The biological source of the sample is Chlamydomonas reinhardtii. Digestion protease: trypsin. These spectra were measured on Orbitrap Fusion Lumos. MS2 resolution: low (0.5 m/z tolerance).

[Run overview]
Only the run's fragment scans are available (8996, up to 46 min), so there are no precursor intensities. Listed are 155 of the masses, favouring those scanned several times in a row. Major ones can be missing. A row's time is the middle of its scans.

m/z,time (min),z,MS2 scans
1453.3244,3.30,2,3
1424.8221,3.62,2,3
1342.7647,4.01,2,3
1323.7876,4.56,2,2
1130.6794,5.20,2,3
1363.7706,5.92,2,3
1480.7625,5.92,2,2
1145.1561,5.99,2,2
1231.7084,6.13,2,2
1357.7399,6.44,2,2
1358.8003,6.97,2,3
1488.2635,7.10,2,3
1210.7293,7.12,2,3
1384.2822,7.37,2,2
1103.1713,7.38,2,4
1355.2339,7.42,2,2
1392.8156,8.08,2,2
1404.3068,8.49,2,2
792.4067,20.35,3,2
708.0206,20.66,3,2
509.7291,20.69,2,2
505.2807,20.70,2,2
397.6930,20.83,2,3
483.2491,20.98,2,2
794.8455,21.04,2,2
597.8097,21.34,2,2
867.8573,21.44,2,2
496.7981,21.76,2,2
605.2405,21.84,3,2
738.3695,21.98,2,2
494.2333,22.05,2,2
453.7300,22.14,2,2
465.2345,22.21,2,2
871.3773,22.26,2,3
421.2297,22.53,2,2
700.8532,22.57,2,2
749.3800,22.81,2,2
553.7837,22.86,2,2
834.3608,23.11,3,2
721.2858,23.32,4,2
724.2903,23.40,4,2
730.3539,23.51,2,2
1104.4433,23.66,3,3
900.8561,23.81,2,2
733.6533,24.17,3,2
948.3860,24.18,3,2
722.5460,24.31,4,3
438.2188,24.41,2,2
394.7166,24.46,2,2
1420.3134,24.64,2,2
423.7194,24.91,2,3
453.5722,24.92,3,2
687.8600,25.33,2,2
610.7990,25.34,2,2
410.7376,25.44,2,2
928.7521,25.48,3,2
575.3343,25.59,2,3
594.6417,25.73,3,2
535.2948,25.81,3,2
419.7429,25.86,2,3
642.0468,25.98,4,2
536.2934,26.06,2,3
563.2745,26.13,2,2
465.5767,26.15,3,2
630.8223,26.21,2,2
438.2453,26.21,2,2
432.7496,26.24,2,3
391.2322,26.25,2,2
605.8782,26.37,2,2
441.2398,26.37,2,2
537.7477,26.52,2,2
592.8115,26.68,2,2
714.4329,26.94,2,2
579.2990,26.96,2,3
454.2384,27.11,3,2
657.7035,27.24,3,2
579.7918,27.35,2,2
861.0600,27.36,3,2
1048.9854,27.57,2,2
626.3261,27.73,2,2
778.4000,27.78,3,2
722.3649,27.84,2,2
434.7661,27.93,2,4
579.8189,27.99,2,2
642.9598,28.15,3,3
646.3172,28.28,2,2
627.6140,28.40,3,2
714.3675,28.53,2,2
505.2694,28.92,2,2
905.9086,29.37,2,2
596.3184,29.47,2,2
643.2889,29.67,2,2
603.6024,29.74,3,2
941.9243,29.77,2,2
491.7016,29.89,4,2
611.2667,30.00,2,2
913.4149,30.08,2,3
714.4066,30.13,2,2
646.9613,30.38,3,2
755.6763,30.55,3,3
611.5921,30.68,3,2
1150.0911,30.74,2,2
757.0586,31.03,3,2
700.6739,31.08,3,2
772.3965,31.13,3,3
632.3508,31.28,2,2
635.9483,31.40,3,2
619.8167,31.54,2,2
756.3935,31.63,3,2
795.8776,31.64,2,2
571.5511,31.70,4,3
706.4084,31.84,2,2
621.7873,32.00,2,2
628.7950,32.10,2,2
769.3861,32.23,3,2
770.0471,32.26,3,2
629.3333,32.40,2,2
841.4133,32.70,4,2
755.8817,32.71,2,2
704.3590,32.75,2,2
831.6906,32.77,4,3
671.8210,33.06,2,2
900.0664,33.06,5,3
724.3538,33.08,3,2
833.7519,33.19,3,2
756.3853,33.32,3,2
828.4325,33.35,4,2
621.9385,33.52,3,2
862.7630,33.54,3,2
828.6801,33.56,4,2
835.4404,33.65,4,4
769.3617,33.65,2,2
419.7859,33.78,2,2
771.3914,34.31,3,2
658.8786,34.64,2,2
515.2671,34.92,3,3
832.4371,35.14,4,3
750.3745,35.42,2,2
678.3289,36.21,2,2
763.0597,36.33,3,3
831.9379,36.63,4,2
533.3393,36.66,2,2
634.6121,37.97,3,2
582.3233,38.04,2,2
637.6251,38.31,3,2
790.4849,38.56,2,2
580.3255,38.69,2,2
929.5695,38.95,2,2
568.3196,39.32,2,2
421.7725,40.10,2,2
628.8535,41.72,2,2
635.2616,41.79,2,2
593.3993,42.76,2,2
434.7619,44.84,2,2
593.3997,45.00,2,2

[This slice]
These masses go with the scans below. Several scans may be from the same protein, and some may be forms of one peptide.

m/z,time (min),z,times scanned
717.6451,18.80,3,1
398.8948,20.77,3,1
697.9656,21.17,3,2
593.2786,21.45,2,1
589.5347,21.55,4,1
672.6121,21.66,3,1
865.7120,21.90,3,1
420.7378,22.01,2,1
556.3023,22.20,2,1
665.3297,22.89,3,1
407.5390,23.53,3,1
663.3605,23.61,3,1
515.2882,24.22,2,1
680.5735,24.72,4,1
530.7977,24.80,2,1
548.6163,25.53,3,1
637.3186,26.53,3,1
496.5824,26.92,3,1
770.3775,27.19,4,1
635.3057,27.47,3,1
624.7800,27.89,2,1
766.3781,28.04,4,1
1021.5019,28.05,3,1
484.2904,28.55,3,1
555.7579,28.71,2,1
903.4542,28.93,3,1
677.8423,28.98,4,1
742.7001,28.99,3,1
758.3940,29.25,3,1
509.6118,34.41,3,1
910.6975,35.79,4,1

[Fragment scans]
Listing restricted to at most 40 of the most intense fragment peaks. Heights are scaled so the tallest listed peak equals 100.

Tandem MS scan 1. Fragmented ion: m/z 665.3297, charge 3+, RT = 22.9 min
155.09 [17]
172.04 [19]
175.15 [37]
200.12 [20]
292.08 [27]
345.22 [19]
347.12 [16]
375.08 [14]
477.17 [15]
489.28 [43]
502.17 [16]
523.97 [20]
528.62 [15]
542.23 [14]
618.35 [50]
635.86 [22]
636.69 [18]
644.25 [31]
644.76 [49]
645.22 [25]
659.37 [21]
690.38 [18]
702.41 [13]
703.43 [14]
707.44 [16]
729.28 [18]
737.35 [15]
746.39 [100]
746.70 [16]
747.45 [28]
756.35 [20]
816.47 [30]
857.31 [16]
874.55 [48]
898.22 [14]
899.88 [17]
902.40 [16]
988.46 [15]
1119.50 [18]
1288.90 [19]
First choice: QAYKTDPANMKQEAATAR [0.99]
From: Uncharacterized protein (CHLRE_02g095146v5, A8JEG6)
Annotated peaks: y1 = 175.15 | y3 = 347.12 | y5 = 489.28 | y6 = 618.35 | y7 = 746.39 | y8 = 874.55 | y10 = 1119.50 | y12 2+ = 644.76 | y14 3+ = 502.17 | y15 2+ = 816.47 | y16 2+ = 898.22 | b2 = 200.12 | b6 = 707.44 | y7-NH3 = 729.28 | y9-NH3 = 988.46 | b3-H2O = 345.22 | b6-NH3 = 690.38 | a2 = 172.04 | precursor-H2O 3+ = 659.37

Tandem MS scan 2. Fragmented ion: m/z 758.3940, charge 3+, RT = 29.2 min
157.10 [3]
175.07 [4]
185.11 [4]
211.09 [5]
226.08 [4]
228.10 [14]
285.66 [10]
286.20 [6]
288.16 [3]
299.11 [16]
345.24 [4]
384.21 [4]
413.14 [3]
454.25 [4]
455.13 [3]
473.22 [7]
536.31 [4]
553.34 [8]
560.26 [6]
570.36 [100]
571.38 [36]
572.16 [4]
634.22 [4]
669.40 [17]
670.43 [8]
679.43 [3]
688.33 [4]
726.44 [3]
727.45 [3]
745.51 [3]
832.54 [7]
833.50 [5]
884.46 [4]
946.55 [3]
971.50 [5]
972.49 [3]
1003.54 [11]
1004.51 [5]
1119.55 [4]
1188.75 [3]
First choice: VQAIKWTGSPSDGNYVPQLGR [0.99]
From: Flagellar associated protein (CHLRE_02g077800v5, A0A2K3E0C1)
Annotated peaks: y1 = 175.07 | y3 = 345.24 | y4 = 473.22 | y5 = 570.36 | y5 2+ = 285.66 | y6 = 669.40 | y7 = 832.54 | y8 = 946.55 | y9 = 1003.54 | y10 2+ = 560.26 | b2 = 228.10 | b3 = 299.11 | b6 = 726.44 | b8 = 884.46 | b9 = 971.50 | y1-H2O = 157.10 | y5-NH3 = 553.34 | b2-NH3 = 211.09 | a4 = 384.21 | y5 isotope = 571.38 | y6 isotope = 670.43 | y7 isotope = 833.50 | b9 isotope = 972.49 | y9 isotope = 1004.51

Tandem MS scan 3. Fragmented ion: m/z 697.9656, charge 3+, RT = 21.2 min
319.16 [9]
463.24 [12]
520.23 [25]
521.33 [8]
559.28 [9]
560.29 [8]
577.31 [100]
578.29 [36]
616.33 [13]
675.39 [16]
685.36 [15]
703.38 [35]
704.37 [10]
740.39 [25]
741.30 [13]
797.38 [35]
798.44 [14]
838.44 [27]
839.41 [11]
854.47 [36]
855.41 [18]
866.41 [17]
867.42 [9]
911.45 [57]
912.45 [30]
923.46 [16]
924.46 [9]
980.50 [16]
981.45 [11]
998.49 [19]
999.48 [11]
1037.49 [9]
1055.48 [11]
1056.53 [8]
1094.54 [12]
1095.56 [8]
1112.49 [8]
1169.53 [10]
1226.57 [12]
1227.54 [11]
First choice: GSRGGSGGSYGGGGSGGGYGGGSGSR [0.99]
From: Keratin, type I cytoskeletal 9 (KRT9, P35527, Homo sapiens) (or a close relative), a common contaminant
Annotated peaks: y3 = 319.16 | y5 = 463.24 | y6 = 520.23 | y7 = 577.31 | y8 = 740.39 | y9 = 797.38 | y10 = 854.47 | y11 = 911.45 | y12 = 998.49 | y13 = 1055.48 | y14 = 1112.49 | y15 = 1169.53 | y16 = 1226.57 | b7 = 559.28 | b8 = 616.33 | b9 = 703.38 | b10 = 866.41 | b11 = 923.46 | b12 = 980.50 | b13 = 1037.49 | b14 = 1094.54 | b9-H2O = 685.36 | a9 = 675.39 | a10 = 838.44 | y6 isotope = 521.33 | y7 isotope = 578.29 | b9 isotope = 704.37 | y8 isotope = 741.30 | y9 isotope = 798.44 | y10 isotope = 855.41 | b10 isotope = 867.42 | y11 isotope = 912.45 | b11 isotope = 924.46 | y12 isotope = 999.48 | y13 isotope = 1056.53 | b14 isotope = 1095.56 | y16 isotope = 1227.54

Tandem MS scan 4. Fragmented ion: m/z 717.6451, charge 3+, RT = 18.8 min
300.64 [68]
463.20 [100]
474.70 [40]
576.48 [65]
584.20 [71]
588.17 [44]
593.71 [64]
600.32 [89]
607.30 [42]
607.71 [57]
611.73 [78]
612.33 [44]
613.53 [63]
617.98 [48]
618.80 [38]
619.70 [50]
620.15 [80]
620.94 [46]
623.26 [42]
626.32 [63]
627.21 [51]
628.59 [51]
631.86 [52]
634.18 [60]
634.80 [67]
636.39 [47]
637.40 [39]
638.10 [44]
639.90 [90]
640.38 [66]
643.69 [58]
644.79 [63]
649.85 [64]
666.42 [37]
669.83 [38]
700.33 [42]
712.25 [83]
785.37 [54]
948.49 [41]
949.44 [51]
First choice: GERHGSSSGSSSSYGQHGSGSR [0.60]
From: Hornerin (HRNR, Q86YZ3, Homo sapiens), a common contaminant, if the peptide is right
Annotated peaks: y5 = 463.20 | y6 = 600.32 | y8 = 785.37 | y9 = 948.49

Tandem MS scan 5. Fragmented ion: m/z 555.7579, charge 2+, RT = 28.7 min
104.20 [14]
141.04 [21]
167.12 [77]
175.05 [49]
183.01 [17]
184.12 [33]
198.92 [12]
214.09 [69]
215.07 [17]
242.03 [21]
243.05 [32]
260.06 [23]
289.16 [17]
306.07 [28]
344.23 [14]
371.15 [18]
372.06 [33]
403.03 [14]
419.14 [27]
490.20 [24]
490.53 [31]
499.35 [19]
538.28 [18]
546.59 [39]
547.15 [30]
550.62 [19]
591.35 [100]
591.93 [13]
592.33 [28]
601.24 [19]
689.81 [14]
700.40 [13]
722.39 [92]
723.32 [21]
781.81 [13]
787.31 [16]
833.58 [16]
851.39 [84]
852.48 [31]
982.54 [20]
First choice: QMEMTAIMR [0.99]
From: Uncharacterized protein (CHLRE_09g389150v5, A0A2K3DDM6)
Annotated peaks: y1 = 175.05 | y2 = 306.07 | y3 = 419.14 | y4 = 490.53 | y5 = 591.35 | y6 = 722.39 | y7 = 851.39 | y8 = 982.54 | b2 = 260.06 | y2-NH3 = 289.16 | b2-H2O = 242.03 | b2-NH3 = 243.05 | b3-H2O = 371.15 | b3-NH3 = 372.06 | b7-H2O = 787.31 | precursor-H2O 2+ = 546.59 | immonium M = 104.20 | y6 isotope = 723.32 | y7 isotope = 852.48

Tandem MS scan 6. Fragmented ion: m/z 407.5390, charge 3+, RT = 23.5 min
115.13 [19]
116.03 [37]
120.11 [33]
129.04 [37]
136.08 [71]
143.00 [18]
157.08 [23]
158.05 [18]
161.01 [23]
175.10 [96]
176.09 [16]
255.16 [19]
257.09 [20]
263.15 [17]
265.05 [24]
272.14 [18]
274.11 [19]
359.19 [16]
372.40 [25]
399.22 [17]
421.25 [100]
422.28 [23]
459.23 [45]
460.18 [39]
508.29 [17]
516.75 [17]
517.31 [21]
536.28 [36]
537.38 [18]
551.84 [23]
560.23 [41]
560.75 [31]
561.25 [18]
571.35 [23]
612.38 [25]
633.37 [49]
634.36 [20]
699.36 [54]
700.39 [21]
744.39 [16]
First choice: TSDRQPDFVR [0.99]
From: 38 kDa RNA-binding protein (RB38, Q6EMK7)
Annotated peaks: y1 = 175.10 | y2 = 274.11 | y3 = 421.25 | y4 = 536.28 | y5 = 633.37 | y7 2+ = 459.23 | y8 2+ = 516.75 | y9 2+ = 560.23 | y1-H2O = 157.08 | y6-NH3 = 744.39 | a2 = 161.01 | immonium F = 120.11 | y3 isotope = 422.28 | y5 isotope = 634.36

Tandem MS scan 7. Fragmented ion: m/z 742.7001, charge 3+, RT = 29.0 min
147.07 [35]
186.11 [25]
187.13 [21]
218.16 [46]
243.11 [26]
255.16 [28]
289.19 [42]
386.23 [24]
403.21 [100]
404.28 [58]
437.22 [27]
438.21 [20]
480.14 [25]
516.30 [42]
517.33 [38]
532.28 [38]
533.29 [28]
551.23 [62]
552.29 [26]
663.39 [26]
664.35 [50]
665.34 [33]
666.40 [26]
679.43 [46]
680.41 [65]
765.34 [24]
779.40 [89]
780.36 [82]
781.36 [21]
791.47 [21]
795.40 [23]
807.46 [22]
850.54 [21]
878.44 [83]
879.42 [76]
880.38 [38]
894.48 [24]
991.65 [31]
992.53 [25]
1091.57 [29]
First choice: GEPPGAGGAGGAGGPGGAGGGGVPGHVSK [0.45]
From: Uncharacterized protein (CHLRE_08g377200v5, A0A2K3DHS8), if the peptide is right
Annotated peaks: y1 = 147.07 | y10 = 894.48 | b6 2+ or y5-H2O 2+ = 255.16 | b24 2+ or y23-H2O 2+ = 850.54

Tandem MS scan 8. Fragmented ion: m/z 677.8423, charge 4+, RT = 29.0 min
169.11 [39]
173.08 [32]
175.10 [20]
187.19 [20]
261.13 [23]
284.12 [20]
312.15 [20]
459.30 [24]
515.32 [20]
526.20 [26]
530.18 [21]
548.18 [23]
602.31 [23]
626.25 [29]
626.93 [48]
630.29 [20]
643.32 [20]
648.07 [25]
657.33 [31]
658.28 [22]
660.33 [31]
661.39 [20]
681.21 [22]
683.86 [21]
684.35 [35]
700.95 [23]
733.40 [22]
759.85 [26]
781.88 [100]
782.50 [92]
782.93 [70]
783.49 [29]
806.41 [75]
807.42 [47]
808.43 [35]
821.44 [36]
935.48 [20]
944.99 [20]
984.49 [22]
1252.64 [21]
First choice: LSADQAAYINVPVDGPYKPAHYRY [0.90]
From: Adenosylhomocysteinase (CHLRE_03g204250v5, A8IXE0)
Annotated peaks: y6 = 806.41 | y10 2+ = 626.25 | y11 2+ = 683.86 | y12 2+ = 733.40 | y13 2+ = 781.88 | y16 2+ = 944.99 | b5 = 515.32 | b7 = 657.33 | a2 = 173.08 | y6 isotope = 807.42

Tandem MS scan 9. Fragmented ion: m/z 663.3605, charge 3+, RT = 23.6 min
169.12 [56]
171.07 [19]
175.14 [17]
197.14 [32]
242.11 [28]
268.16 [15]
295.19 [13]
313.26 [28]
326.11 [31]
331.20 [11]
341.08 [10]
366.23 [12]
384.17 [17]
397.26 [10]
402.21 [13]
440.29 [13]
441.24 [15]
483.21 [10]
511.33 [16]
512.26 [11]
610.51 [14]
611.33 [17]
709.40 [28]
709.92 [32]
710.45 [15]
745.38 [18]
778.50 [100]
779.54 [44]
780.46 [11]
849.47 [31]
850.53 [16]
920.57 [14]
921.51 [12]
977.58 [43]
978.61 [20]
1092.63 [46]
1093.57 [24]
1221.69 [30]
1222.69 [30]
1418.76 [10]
First choice: AASTAVAPVENGAAPAVAHKR [0.99]
From: LciB (Pmp1, Q0ZAI6)
Annotated peaks: y1 = 175.14 | y3 = 440.29 | y4 = 511.33 | y7 = 778.50 | y8 = 849.47 | y9 = 920.57 | y10 = 977.58 | b4 = 331.20 | b5 = 402.21 | b4-H2O = 313.26 | b5-H2O = 384.17 | b6-H2O = 483.21 | y7 isotope = 779.54 | y8 isotope = 850.53 | y10 isotope = 978.61

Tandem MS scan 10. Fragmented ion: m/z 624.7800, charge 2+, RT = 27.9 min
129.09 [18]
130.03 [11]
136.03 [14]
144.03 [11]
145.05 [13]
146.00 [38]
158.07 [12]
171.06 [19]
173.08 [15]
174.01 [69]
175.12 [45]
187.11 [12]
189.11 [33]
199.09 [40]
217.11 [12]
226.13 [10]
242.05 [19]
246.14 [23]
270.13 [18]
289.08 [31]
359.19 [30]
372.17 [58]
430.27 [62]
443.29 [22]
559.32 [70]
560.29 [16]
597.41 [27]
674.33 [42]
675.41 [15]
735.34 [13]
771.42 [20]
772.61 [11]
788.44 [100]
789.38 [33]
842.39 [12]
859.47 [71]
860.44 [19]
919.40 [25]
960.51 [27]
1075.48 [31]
First choice: (+42.01)-MDTANDEALAR [0.99]
From: MPN domain-containing protein (CHLRE_03g176651v5, A0A2K3DXF9)
Annotated peaks: y1 = 175.12 | y2 = 246.14 | y3 = 359.19 | y4 = 430.27 | y5 = 559.32 | y6 = 674.33 | y7 = 788.44 | y8 = 859.47 | y9 = 960.51 | y10 = 1075.48 | b1 = 174.01 | b2 = 289.08 | y1-NH3 = 158.07 | y7-NH3 = 771.42 | y8-NH3 = 842.39 | b3-H2O = 372.17 | b4-H2O = 443.29 | a1 = 146.00 | y5 isotope = 560.29 | y6 isotope = 675.41 | y7-NH3 isotope = 772.61 | y7 isotope = 789.38 | y8 isotope = 860.44

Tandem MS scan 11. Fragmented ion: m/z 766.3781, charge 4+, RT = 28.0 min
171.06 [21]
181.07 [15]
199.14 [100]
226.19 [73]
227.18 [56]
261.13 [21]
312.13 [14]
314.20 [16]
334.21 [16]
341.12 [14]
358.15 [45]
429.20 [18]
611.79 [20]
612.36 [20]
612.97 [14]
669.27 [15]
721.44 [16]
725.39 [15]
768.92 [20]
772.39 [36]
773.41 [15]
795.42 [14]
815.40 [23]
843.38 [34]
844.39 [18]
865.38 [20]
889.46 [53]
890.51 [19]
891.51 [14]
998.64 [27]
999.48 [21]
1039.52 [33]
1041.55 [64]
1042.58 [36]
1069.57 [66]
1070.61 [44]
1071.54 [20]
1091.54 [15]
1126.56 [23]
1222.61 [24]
First choice: LLSVERDANAPTMESPEPVHPSFEAPKN [0.90]
From: LciB (Pmp1, Q0ZAI6)
Annotated peaks: y2 = 261.13 | y3 = 358.15 | y4 = 429.20 | y8 = 889.46 | y11 = 1222.61 | y11 2+ = 611.79 | b3 = 314.20 | b9 = 998.64 | b10 = 1069.57 | b7-H2O = 795.42 | a2 = 199.14 | a10 = 1041.55 | y8 isotope = 890.51 | b9 isotope = 999.48 | b10 isotope = 1070.61

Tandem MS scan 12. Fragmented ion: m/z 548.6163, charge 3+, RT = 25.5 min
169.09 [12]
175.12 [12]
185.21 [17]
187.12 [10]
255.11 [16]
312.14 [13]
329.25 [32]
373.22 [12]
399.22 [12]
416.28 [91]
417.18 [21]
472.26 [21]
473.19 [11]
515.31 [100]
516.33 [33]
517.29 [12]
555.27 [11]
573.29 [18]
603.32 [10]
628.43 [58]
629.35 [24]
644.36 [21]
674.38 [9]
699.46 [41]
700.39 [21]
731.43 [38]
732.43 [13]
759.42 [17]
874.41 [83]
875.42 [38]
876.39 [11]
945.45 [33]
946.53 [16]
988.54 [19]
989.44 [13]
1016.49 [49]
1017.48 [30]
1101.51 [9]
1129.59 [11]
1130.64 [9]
First choice: RSEVTADDAALVSGPR [0.99]
From: DEK-C domain-containing protein (CHLRE_12g513150v5, A8JH97)
Annotated peaks: y1 = 175.12 | y3 = 329.25 | y4 = 416.28 | y5 = 515.31 | y6 = 628.43 | y7 = 699.46 | b3 = 373.22 | b3 2+ = 187.12 | b4 = 472.26 | b5 = 573.29 | b6 = 644.36 | b7 = 759.42 | b8 = 874.41 | b9 = 945.45 | b10 = 1016.49 | b11 = 1129.59 | y2-NH3 = 255.11 | y3-NH3 = 312.14 | y4-NH3 = 399.22 | b5-H2O = 555.27 | a7 = 731.43 | y4 isotope = 417.18 | y5 isotope = 516.33 | y6 isotope = 629.35 | y7 isotope = 700.39 | b8 isotope = 875.42 | b9 isotope = 946.53 | b10 isotope = 1017.48 | b11 isotope = 1130.64

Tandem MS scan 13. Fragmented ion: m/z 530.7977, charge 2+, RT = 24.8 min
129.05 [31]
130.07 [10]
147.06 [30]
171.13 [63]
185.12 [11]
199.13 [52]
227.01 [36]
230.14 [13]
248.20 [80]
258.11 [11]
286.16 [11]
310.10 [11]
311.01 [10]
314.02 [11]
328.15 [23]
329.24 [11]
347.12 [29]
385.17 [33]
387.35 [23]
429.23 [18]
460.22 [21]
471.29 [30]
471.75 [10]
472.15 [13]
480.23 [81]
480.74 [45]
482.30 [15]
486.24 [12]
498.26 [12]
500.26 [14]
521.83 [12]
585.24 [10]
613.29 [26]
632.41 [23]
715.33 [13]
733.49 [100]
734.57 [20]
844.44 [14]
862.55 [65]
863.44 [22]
First choice: TPETTALVTK [0.99]
From: Uncharacterized protein (CHLRE_09g389150v5, A0A2K3DDM6)
Annotated peaks: y1 = 147.06 | y2 = 248.20 | y3 = 347.12 | y4 = 460.22 | y6 = 632.41 | y7 = 733.49 | y8 = 862.55 | y9 2+ = 480.23 | b2 = 199.13 | b3 = 328.15 | b4 = 429.23 | y1-H2O = 129.05 | y2-H2O = 230.14 | b3-H2O = 310.10 | a2 = 171.13 | precursor-H2O 2+ = 521.83 | y7 isotope = 734.57 | y8 isotope = 863.44

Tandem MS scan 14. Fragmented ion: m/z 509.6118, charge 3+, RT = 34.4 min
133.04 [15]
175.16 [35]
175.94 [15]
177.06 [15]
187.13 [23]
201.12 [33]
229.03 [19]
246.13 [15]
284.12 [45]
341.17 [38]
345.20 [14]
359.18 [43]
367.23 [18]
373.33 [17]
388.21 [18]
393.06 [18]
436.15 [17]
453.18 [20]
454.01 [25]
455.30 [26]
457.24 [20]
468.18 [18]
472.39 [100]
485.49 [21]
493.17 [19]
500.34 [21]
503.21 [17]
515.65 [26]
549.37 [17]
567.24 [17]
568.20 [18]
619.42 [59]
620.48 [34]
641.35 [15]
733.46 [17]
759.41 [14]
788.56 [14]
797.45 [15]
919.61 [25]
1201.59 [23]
First choice: LDPGAPDELFILAR [0.99]
From: Uncharacterized protein (CHLRE_08g358549v5, A0A2K3DG74)
Annotated peaks: y1 = 175.16 | y2 = 246.13 | y3 = 359.18 | y4 = 472.39 | y5 = 619.42 | y11 = 1201.59 | b2 = 229.03 | y3-H2O = 341.17 | b5-H2O = 436.15 | a2 = 201.12

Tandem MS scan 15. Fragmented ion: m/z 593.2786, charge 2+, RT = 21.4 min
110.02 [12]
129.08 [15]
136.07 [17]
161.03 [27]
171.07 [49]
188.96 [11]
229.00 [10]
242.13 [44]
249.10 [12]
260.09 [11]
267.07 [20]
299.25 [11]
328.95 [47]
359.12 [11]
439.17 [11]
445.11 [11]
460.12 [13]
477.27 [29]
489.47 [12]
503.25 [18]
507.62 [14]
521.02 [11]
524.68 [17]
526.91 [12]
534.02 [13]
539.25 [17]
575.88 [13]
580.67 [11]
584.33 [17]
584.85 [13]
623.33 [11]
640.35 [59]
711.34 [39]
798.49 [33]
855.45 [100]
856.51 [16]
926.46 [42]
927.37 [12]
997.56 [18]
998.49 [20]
First choice: TSAAGSAYGGSTR [0.99]
From: Uncharacterized protein (CHLRE_09g389150v5, A0A2K3DDM6)
Annotated peaks: y5 = 477.27 | y6 = 640.35 | y7 = 711.34 | y8 = 798.49 | y9 = 855.45 | y10 = 926.46 | y11 = 997.56 | b3 = 260.09 | y6-NH3 = 623.33 | b2-H2O = 171.07 | b3-H2O = 242.13 | a2 = 161.03 | precursor-H2O 2+ = 584.33 | immonium Y = 136.07 | y9 isotope = 856.51 | y10 isotope = 927.37

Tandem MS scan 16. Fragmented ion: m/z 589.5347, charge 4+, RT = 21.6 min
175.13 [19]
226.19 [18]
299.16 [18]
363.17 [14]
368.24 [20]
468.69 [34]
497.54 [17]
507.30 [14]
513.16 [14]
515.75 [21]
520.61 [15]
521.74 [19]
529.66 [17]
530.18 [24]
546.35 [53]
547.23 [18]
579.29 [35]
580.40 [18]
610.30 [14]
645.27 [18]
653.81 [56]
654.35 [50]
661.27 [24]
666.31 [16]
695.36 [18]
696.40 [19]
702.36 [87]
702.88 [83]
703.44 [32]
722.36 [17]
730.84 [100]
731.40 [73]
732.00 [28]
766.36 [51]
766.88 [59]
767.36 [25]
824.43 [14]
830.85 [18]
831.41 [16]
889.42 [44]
First choice: PKAAPTEEAGPSGRTEDDTAQAR [0.99]
From: Uncharacterized protein (CHLRE_08g368500v5, A8J450)
Annotated peaks: y1 = 175.13 | y5 = 546.35 | y6 = 661.27 | y11 2+ = 610.30 | y12 2+ = 653.81 | y13 2+ = 702.36 | y13 3+ = 468.69 | y14 2+ = 730.84 | y15 2+ = 766.36 | y16 2+ = 830.85 | b2 = 226.19 | b4 = 368.24 | b7 = 695.36 | b8 = 824.43 | b14-H2O 2+ = 666.31 | y5 isotope = 547.23

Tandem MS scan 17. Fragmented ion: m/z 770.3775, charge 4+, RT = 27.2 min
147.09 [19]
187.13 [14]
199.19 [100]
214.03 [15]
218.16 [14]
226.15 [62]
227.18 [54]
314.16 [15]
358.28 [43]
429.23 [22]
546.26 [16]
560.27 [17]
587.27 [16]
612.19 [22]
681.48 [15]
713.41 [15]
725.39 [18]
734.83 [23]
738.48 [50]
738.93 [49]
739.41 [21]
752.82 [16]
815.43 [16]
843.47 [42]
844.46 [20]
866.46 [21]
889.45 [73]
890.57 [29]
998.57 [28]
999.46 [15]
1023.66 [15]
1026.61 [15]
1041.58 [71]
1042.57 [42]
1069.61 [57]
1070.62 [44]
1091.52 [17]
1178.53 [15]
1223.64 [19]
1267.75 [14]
Against scan 11, the neutral mass is about 16.00 Da heavier. Recurring here: scan 11's b3, b9, b10, y3, y4, y8 and y11 2+.
First choice: LLSVERDANAPTM(+15.99)ESPEPVHPSFEAPKN [0.90]
From: LciB (Pmp1, Q0ZAI6)
Annotated peaks: y3 = 358.28 | y4 = 429.23 | y8 = 889.45 | y9 = 1026.61 | y11 2+ = 612.19 | b3 = 314.16 | b9 = 998.57 | b10 = 1069.61 | b12 = 1267.75 | b6-NH3 = 681.48 | b8-H2O = 866.46 | b22-H2O 2+ = 1178.53 | a2 = 199.19 | y8 isotope = 890.57 | b9 isotope = 999.46 | b10 isotope = 1070.62

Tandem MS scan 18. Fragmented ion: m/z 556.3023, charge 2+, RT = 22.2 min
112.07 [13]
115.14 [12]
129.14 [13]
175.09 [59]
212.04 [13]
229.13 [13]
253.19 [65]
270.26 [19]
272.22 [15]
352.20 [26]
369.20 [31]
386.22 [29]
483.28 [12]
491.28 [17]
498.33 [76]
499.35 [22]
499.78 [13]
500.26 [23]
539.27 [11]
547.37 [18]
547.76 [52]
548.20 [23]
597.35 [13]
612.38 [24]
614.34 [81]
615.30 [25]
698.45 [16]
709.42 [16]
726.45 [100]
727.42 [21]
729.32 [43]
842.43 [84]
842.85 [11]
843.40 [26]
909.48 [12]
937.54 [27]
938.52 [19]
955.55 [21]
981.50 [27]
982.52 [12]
First choice: IRLDNNPNR [0.99]
From: LciB (Pmp1, Q0ZAI6)
Annotated peaks: y1 = 175.09 | y3 = 386.22 | y4 = 500.26 | y5 = 614.34 | y6 = 729.32 | y7 = 842.43 | y8 2+ = 499.78 | b2 = 270.26 | b4 = 498.33 | b5 = 612.38 | b6 = 726.45 | b8 = 937.54 | y2-NH3 = 272.22 | y3-NH3 = 369.20 | y4-NH3 = 483.28 | y8-NH3 = 981.50 | b2-NH3 = 253.19 | b6-NH3 = 709.42 | a6 = 698.45 | a8 = 909.48 | precursor-H2O 2+ = 547.76 | b4 isotope = 499.35 | y5 isotope = 615.30 | b6 isotope = 727.42 | b8 isotope = 938.52 | y8-NH3 isotope = 982.52

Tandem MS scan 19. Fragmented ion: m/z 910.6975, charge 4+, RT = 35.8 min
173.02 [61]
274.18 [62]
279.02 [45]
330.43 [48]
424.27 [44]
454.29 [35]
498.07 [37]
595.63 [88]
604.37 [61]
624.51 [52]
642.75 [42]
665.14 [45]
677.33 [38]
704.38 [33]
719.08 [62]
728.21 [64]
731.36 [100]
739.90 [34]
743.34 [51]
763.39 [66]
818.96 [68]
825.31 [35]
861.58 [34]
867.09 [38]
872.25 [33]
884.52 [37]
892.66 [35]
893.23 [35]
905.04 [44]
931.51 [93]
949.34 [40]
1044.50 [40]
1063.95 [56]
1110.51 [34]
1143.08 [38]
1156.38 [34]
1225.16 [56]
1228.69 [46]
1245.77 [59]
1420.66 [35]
First choice: SLEDTKNRYCGQLQM(+15.99)IQEQISNLEAQITDVR [0.90]
From: Keratin, type I cytoskeletal 9 (KRT9, P35527, Homo sapiens) (or a close relative), a common contaminant
Annotated peaks: y2 = 274.18 | y6 = 731.36 | y8 = 931.51 | y9 = 1044.50 | y11 = 1245.77 | y15 2+ = 872.25 | b14 2+ = 818.96 | b15 2+ = 892.66 | b15 3+ = 595.63 | b16 2+ = 949.34 | a2 = 173.02

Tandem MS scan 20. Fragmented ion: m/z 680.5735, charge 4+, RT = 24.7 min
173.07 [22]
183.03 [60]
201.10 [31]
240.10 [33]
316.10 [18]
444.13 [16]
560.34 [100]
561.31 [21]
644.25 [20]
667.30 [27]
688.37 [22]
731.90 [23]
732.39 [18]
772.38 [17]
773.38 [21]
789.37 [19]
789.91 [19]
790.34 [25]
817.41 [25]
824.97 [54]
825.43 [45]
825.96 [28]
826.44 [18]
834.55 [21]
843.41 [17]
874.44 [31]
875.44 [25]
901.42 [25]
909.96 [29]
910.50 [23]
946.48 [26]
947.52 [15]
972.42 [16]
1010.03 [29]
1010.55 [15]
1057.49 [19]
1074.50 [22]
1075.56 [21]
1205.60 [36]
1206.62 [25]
First choice: (+42.01)-SAEDEKAQAVADEKMQEEKPNTTK [0.99]
From: DEK-C domain-containing protein (CHLRE_12g513150v5, A8JH97)
Annotated peaks: y5 = 560.34 | y6 = 688.37 | y7 = 817.41 | y8 = 946.48 | y9 = 1074.50 | y10 = 1205.60 | y12 2+ = 731.90 | y13 2+ = 789.37 | y14 2+ = 824.97 | y15 2+ = 874.44 | y16 2+ = 909.96 | b2 = 201.10 | b7 = 773.38 | b8 = 901.42 | b9 = 972.42 | y9-NH3 = 1057.49 | b2-H2O = 183.03 | a2 = 173.07 | y5 isotope = 561.31 | y8 isotope = 947.52 | y10 isotope = 1206.62

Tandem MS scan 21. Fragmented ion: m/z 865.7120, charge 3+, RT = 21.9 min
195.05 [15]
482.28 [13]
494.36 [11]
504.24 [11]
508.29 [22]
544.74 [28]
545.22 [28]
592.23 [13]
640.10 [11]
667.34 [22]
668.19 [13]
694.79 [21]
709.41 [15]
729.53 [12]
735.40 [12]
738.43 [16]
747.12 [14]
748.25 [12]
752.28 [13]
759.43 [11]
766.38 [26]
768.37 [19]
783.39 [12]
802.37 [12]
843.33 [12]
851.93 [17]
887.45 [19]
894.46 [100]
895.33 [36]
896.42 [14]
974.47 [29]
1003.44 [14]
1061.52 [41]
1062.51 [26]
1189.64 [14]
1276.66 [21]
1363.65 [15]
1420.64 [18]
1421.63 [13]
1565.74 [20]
First choice: SRQSSYGQHGSGSSQSSGYGQYGSR [0.99]
From: Filaggrin-2 (FLG2, Q5D862, Homo sapiens), a common contaminant
Annotated peaks: y4 = 482.28 | y6 = 667.34 | y8 = 887.45 | y9 = 974.47 | y10 = 1061.52 | y11 = 1189.64 | y12 = 1276.66 | y13 = 1363.65 | y14 = 1420.64 | b6 = 709.41 | b7 = 766.38 | b8 = 894.46 | b10 2+ = 544.74 | b14-H2O 2+ = 694.79 | a7 = 738.43 | b8 isotope = 895.33 | y10 isotope = 1062.51 | y14 isotope = 1421.63

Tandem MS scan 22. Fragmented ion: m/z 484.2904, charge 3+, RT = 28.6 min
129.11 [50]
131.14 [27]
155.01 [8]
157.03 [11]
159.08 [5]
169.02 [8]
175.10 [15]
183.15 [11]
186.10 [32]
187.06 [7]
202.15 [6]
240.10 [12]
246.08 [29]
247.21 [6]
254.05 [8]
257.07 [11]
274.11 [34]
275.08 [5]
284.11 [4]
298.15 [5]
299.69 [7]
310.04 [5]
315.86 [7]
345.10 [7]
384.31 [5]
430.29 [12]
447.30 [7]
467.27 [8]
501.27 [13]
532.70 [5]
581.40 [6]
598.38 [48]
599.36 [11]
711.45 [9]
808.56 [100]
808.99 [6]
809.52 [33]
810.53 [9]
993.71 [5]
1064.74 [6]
First choice: LC(+57.02)LAGKPLPAAIAR [0.99]
From: MPN domain-containing protein (CHLRE_03g176651v5, A0A2K3DXF9)
Annotated peaks: y1 = 175.10 | y4 = 430.29 | y5 = 501.27 | y6 = 598.38 | y6 2+ = 299.69 | y7 = 711.45 | y8 = 808.56 | y10 = 993.71 | y11 = 1064.74 | y11 2+ = 532.70 | b2 = 274.11 | y1-H2O = 157.03 | b2-NH3 = 257.07 | y2 or a2 = 246.08 | y6 isotope = 599.36

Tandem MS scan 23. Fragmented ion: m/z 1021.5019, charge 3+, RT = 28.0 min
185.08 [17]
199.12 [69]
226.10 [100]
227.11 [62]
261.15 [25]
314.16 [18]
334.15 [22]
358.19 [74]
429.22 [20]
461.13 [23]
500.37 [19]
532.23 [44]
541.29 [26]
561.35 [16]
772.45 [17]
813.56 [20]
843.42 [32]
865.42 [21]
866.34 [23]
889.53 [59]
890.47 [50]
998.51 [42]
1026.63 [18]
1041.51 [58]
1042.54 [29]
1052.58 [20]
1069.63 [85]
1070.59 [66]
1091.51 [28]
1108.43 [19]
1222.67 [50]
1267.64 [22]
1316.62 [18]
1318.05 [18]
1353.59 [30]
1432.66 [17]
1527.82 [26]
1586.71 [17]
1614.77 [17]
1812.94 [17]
The same neutral mass as scan 11, in a different charge state and at about the same time. Recurring here: that scan's b3, b9, b10, y2, y3, y4, y8 and y11.
First choice: LLSVERDANAPTMESPEPVHPSFEAPKN [0.99]
From: LciB (Pmp1, Q0ZAI6)
Annotated peaks: y2 = 261.15 | y3 = 358.19 | y4 = 429.22 | y8 = 889.53 | y9 = 1026.63 | y11 = 1222.67 | b3 = 314.16 | b7 = 813.56 | b9 = 998.51 | b10 = 1069.63 | b12 = 1267.64 | b14 = 1527.82 | b15 = 1614.77 | b24 2+ = 1318.05 | b25 2+ = 1353.59 | y5-NH3 = 541.29 | y10-NH3 = 1108.43 | y24-H2O 2+ = 1316.62 | b10-NH3 = 1052.58 | a2 = 199.12 | a10 = 1041.51 | b10 isotope = 1070.59

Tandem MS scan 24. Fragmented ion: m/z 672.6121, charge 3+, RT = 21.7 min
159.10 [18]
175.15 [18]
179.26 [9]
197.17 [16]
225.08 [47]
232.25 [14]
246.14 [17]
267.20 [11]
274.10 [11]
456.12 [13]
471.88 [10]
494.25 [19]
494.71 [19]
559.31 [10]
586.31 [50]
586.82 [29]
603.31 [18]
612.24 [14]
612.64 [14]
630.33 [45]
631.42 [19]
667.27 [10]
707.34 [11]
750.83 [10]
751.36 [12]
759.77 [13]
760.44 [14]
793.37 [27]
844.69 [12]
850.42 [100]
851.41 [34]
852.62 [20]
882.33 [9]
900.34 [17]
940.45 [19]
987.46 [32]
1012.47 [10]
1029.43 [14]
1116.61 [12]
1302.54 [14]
First choice: HSSWSEGEEHGYSSGHSR [0.99]
From: Filaggrin-2 (FLG2, Q5D862, Homo sapiens), a common contaminant
Annotated peaks: y1 = 175.15 | y4 = 456.12 | y6 = 630.33 | y7 = 793.37 | y8 = 850.42 | y9 = 987.46 | y9 2+ = 494.25 | y10 = 1116.61 | y12 = 1302.54 | y14 2+ = 759.77 | b2 = 225.08 | b8 = 900.34 | b9 = 1029.43 | b11 2+ = 612.64 | y13-H2O 2+ = 707.34 | y14-H2O 2+ = 750.83 | b8-H2O = 882.33 | b11-H2O 2+ = 603.31 | a2 = 197.17 | immonium W = 159.10 | y6 isotope = 631.42 | y8 isotope = 851.41

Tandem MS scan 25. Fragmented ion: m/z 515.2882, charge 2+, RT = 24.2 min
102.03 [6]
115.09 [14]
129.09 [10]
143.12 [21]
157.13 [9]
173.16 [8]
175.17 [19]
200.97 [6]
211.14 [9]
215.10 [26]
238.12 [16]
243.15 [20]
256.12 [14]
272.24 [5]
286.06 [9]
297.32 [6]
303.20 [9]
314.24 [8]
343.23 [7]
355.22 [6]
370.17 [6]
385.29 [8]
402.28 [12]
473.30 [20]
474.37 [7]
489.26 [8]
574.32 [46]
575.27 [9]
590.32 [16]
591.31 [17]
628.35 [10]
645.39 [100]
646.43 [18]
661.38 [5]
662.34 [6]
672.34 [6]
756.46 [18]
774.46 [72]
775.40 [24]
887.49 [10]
First choice: AALEATAVQR [0.99]
From: Homeobox domain-containing protein (CHLRE_03g174500v5, A0A2K3DXB3)
Annotated peaks: y1 = 175.17 | y2 = 303.20 | y3 = 402.28 | y4 = 473.30 | y5 = 574.32 | y6 = 645.39 | y7 = 774.46 | y8 = 887.49 | b2 = 143.12 | b3 = 256.12 | b4 = 385.29 | b7 = 628.35 | y1-H2O = 157.13 | y6-H2O 2+ = 314.24 | y7-H2O = 756.46 | b3-H2O = 238.12 | a2 = 115.09 | y4 isotope = 474.37 | y5 isotope = 575.27 | y6 isotope = 646.43 | y7 isotope = 775.40

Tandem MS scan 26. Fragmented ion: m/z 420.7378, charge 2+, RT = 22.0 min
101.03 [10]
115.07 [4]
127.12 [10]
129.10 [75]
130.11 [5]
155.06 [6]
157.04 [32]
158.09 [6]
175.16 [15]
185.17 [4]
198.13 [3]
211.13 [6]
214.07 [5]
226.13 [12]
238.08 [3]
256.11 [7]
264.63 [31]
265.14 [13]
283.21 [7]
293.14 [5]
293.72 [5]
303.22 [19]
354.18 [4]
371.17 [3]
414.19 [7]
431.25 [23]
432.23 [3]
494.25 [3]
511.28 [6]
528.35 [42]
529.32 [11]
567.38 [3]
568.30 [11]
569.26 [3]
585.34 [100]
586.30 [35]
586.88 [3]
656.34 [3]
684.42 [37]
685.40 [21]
First choice: LAAGPGAAGR [0.99]
From: Agenet-like domain-containing protein (CHLRE_08g386000v5, A0A2K3DIE5)
Annotated peaks: y1 = 175.16 | y3 = 303.22 | y5 = 431.25 | y6 = 528.35 | y6 2+ = 264.63 | y7 = 585.34 | y8 = 656.34 | b2 = 185.17 | b3 = 256.11 | y2-H2O = 214.07 | y5-NH3 = 414.19 | y6-NH3 = 511.28 | y7-NH3 = 568.30 | a2 or y1-H2O = 157.04 | y5 isotope = 432.23 | y6 isotope = 529.32 | y7-NH3 isotope = 569.26 | y7 isotope = 586.30

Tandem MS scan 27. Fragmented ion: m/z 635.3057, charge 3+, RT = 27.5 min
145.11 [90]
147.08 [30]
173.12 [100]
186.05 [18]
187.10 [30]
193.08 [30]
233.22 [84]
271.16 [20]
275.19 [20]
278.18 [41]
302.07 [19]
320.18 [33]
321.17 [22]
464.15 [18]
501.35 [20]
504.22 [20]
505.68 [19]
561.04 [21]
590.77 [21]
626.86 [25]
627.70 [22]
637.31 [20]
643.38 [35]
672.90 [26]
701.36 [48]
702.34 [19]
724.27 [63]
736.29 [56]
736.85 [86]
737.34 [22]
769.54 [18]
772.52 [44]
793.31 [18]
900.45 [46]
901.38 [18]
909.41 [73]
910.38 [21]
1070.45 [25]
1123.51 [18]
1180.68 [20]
First choice: TAFIAGYGDVGKGC(+57.02)ASAMK [0.99]
From: Adenosylhomocysteinase (CHLRE_03g204250v5, A8IXE0)
Annotated peaks: y1 = 147.08 | y2 = 278.18 | y7 = 724.27 | y9 = 909.41 | y11 = 1123.51 | y15 2+ = 736.29 | y16 2+ = 793.31 | b2 = 173.12 | b3 = 320.18 | b5 = 504.22 | b12 = 1180.68 | b3-H2O = 302.07 | b16-H2O 2+ = 769.54 | a2 = 145.11 | y12 2+ or b12 2+ = 590.77 | y9 isotope = 910.38

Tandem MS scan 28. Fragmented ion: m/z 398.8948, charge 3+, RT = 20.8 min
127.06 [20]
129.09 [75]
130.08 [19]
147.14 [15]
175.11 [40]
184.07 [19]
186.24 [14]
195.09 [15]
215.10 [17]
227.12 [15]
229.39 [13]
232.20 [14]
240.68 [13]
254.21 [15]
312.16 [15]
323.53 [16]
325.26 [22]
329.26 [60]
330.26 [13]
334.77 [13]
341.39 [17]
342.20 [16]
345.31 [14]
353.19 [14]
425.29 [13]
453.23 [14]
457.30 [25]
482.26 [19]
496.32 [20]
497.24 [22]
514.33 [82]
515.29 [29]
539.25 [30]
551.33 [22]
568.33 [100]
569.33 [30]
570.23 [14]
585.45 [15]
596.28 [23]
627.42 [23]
First choice: RPAQDLGKGPR [0.99]
From: Homeobox domain-containing protein (CHLRE_03g174500v5, A0A2K3DXB3)
Annotated peaks: y1 = 175.11 | y3 = 329.26 | y4 = 457.30 | y5 = 514.33 | y6 = 627.42 | b2 = 254.21 | b3 = 325.26 | b4 2+ = 227.12 | b5 = 568.33 | b6 2+ = 341.39 | y3-NH3 = 312.16 | a1 = 129.09 | y5 isotope = 515.29 | b5 isotope = 569.33

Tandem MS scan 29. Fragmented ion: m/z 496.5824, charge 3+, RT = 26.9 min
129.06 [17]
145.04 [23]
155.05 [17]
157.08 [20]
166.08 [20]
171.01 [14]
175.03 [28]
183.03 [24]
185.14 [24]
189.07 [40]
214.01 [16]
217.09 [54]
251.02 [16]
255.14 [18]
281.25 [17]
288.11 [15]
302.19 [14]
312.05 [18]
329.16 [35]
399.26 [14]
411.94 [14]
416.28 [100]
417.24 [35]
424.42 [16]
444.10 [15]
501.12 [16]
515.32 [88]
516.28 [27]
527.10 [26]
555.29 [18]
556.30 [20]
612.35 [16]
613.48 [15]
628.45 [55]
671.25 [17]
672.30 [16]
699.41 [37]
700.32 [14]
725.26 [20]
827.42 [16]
Against scan 12, this peptide measures about 156.10 Da lighter. Recurring here: scan 12's y1, y3, y4, y5, y6 and y7. Moved by the same mass: that scan's b3 to 217.09 (b2 here).
First choice: SEVTADDAALVSGPR [0.99]
From: DEK-C domain-containing protein (CHLRE_12g513150v5, A8JH97)
Annotated peaks: y1 = 175.03 | y3 = 329.16 | y4 = 416.28 | y5 = 515.32 | y6 = 628.45 | y7 = 699.41 | y10 2+ = 501.12 | b2 = 217.09 | y1-H2O = 157.08 | y2-NH3 = 255.14 | a2 = 189.07 | a3 = 288.11 | y4-NH3 or b4-H2O = 399.26 | y5 isotope = 516.28

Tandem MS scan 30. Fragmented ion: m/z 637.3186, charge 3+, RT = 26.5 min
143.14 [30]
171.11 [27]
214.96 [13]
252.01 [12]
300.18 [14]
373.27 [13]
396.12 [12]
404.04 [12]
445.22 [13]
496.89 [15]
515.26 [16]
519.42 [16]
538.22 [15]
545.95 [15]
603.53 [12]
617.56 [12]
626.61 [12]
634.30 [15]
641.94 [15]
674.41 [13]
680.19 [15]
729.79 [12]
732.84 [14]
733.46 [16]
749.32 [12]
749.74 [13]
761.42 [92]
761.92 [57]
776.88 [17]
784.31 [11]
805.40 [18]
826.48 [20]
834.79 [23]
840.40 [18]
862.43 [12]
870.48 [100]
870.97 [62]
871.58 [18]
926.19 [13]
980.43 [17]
First choice: AVAFGQNFRNPQYANGR [0.90]
From: Carbonic anhydrase 1 (CAH1, P20507)
Annotated peaks: y7 = 805.40 | y9 2+ = 538.22 | y12 2+ = 732.84 | y13 2+ = 761.42 | y14 2+ = 834.79 | y15 2+ = 870.48 | b2 = 171.11 | b15 2+ = 840.40 | a2 = 143.14

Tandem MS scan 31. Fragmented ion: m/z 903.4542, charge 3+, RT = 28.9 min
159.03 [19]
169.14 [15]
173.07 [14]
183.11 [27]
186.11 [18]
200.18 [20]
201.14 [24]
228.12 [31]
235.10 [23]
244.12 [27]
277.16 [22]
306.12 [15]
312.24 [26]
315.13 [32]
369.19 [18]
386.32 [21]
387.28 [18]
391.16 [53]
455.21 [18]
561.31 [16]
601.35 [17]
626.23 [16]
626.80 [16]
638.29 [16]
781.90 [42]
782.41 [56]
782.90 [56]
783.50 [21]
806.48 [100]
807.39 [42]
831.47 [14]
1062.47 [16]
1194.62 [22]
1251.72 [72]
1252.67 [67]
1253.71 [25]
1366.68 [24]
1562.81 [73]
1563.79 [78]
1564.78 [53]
First choice: LSADQAAYINVPVDGPYKPAHYRY [0.90]
From: Adenosylhomocysteinase (CHLRE_03g204250v5, A8IXE0)
Annotated peaks: y4 = 638.29 | y9 = 1194.62 | y10 = 1251.72 | y10 2+ = 626.23 | y11 = 1366.68 | y13 = 1562.81 | y13 2+ = 781.90 | y14 2+ = 831.47 | y18 2+ = 1062.47 | b2 = 201.14 | b2-H2O = 183.11 | b4-H2O = 369.19 | a2 = 173.07 | a3 = 244.12 | y6 or b16 2+ = 806.48 | y10 isotope = 1252.67 | y13 isotope = 1563.79

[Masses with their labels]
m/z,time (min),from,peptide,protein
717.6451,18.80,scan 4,GERHGSSSGSSSSYGQHGSGSR (uncertain),"HRNR of Homo sapiens, a contaminant, if the peptide is right"
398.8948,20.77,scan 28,RPAQDLGKGPR,Homeobox domain-containing protein (A0A2K3DXB3)
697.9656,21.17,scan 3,GSRGGSGGSYGGGGSGGGYGGGSGSR,"KRT9 of Homo sapiens (or a close relative), a contaminant"
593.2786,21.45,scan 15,TSAAGSAYGGSTR,Uncharacterized protein (A0A2K3DDM6)
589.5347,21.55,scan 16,PKAAPTEEAGPSGRTEDDTAQAR,Uncharacterized protein (A8J450)
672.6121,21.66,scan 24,HSSWSEGEEHGYSSGHSR,"FLG2 of Homo sapiens, a contaminant"
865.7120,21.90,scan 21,SRQSSYGQHGSGSSQSSGYGQYGSR,"FLG2 of Homo sapiens, a contaminant"
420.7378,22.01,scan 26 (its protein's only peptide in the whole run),LAAGPGAAGR,Agenet-like domain-containing protein (A0A2K3DIE5) (rests on one peptide)
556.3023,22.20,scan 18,IRLDNNPNR,Pmp1
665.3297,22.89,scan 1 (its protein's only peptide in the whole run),QAYKTDPANMKQEAATAR,Uncharacterized protein (A8JEG6) (rests on one peptide)
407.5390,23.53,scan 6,TSDRQPDFVR,RB38
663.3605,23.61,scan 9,AASTAVAPVENGAAPAVAHKR,Pmp1
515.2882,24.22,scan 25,AALEATAVQR,Homeobox domain-containing protein (A0A2K3DXB3)
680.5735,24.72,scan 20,(+42.01)-SAEDEKAQAVADEKMQEEKPNTTK,DEK-C domain-containing protein (A8JH97)
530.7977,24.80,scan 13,TPETTALVTK,Uncharacterized protein (A0A2K3DDM6)
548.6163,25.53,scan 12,RSEVTADDAALVSGPR,DEK-C domain-containing protein (A8JH97)
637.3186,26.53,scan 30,AVAFGQNFRNPQYANGR,CAH1
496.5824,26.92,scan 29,SEVTADDAALVSGPR,DEK-C domain-containing protein (A8JH97)
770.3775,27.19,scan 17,LLSVERDANAPTM(+15.99)ESPEPVHPSFEAPKN,Pmp1
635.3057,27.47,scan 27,TAFIAGYGDVGKGC(+57.02)ASAMK,Adenosylhomocysteinase (A8IXE0)
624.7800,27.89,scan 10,(+42.01)-MDTANDEALAR,MPN domain-containing protein (A0A2K3DXF9)
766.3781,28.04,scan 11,LLSVERDANAPTMESPEPVHPSFEAPKN,Pmp1
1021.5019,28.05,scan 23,LLSVERDANAPTMESPEPVHPSFEAPKN,Pmp1
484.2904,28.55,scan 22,LC(+57.02)LAGKPLPAAIAR,MPN domain-containing protein (A0A2K3DXF9)
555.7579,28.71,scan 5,QMEMTAIMR,Uncharacterized protein (A0A2K3DDM6)
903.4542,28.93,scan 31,LSADQAAYINVPVDGPYKPAHYRY,Adenosylhomocysteinase (A8IXE0)
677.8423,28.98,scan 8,LSADQAAYINVPVDGPYKPAHYRY,Adenosylhomocysteinase (A8IXE0)
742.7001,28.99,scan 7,GEPPGAGGAGGAGGPGGAGGGGVPGHVSK (only a guess),"Uncharacterized protein (A0A2K3DHS8), if the peptide is right"
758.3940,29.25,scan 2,VQAIKWTGSPSDGNYVPQLGR,Flagellar associated protein (A0A2K3E0C1)
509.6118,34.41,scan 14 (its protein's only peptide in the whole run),LDPGAPDELFILAR,Uncharacterized protein (A0A2K3DG74) (rests on one peptide)
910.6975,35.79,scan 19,SLEDTKNRYCGQLQM(+15.99)IQEQISNLEAQITDVR,"KRT9 of Homo sapiens (or a close relative), a contaminant"

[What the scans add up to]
- Scans 3 and 19: 2 peptides of Keratin, type I cytoskeletal 9 (KRT9, P35527, Homo sapiens), a common contaminant. These scans cover residues 397-427 and 488-513 of its 623 residues.
- Scans 5, 13 and 15: 3 peptides of Uncharacterized protein (CHLRE_09g389150v5, A0A2K3DDM6). These scans cover residues 198-207, 255-263 and 685-697 of its 1287 residues.
- Scans 8, 27 and 31: 2 peptides of Adenosylhomocysteinase (CHLRE_03g204250v5, A8IXE0). These scans cover residues 263-281 and 460-483 of its 483 residues.
- Scans 9, 11, 17, 18 and 23: 3 peptides of LciB (Pmp1, Q0ZAI6). These scans cover residues 53-73 and 412-448 of its 448 residues.
- Scans 10 and 22: 2 peptides of MPN domain-containing protein (CHLRE_03g176651v5, A0A2K3DXF9). These scans cover residues 1-11 and 240-253 of its 1126 residues.
- Scans 12, 20 and 29: 3 peptides of DEK-C domain-containing protein (CHLRE_12g513150v5, A8JH97). These scans cover residues 2-25 and 35-50 of its 484 residues.
- Scans 21 and 24: 2 peptides of Filaggrin-2 (FLG2, Q5D862, Homo sapiens), a common contaminant. These scans cover residues 131-148 and 538-562 of its 2391 residues.
- Scans 25 and 28: 2 peptides of Homeobox domain-containing protein (CHLRE_03g174500v5, A0A2K3DXB3). These scans cover residues 786-796 and 1363-1372 of its 1816 residues.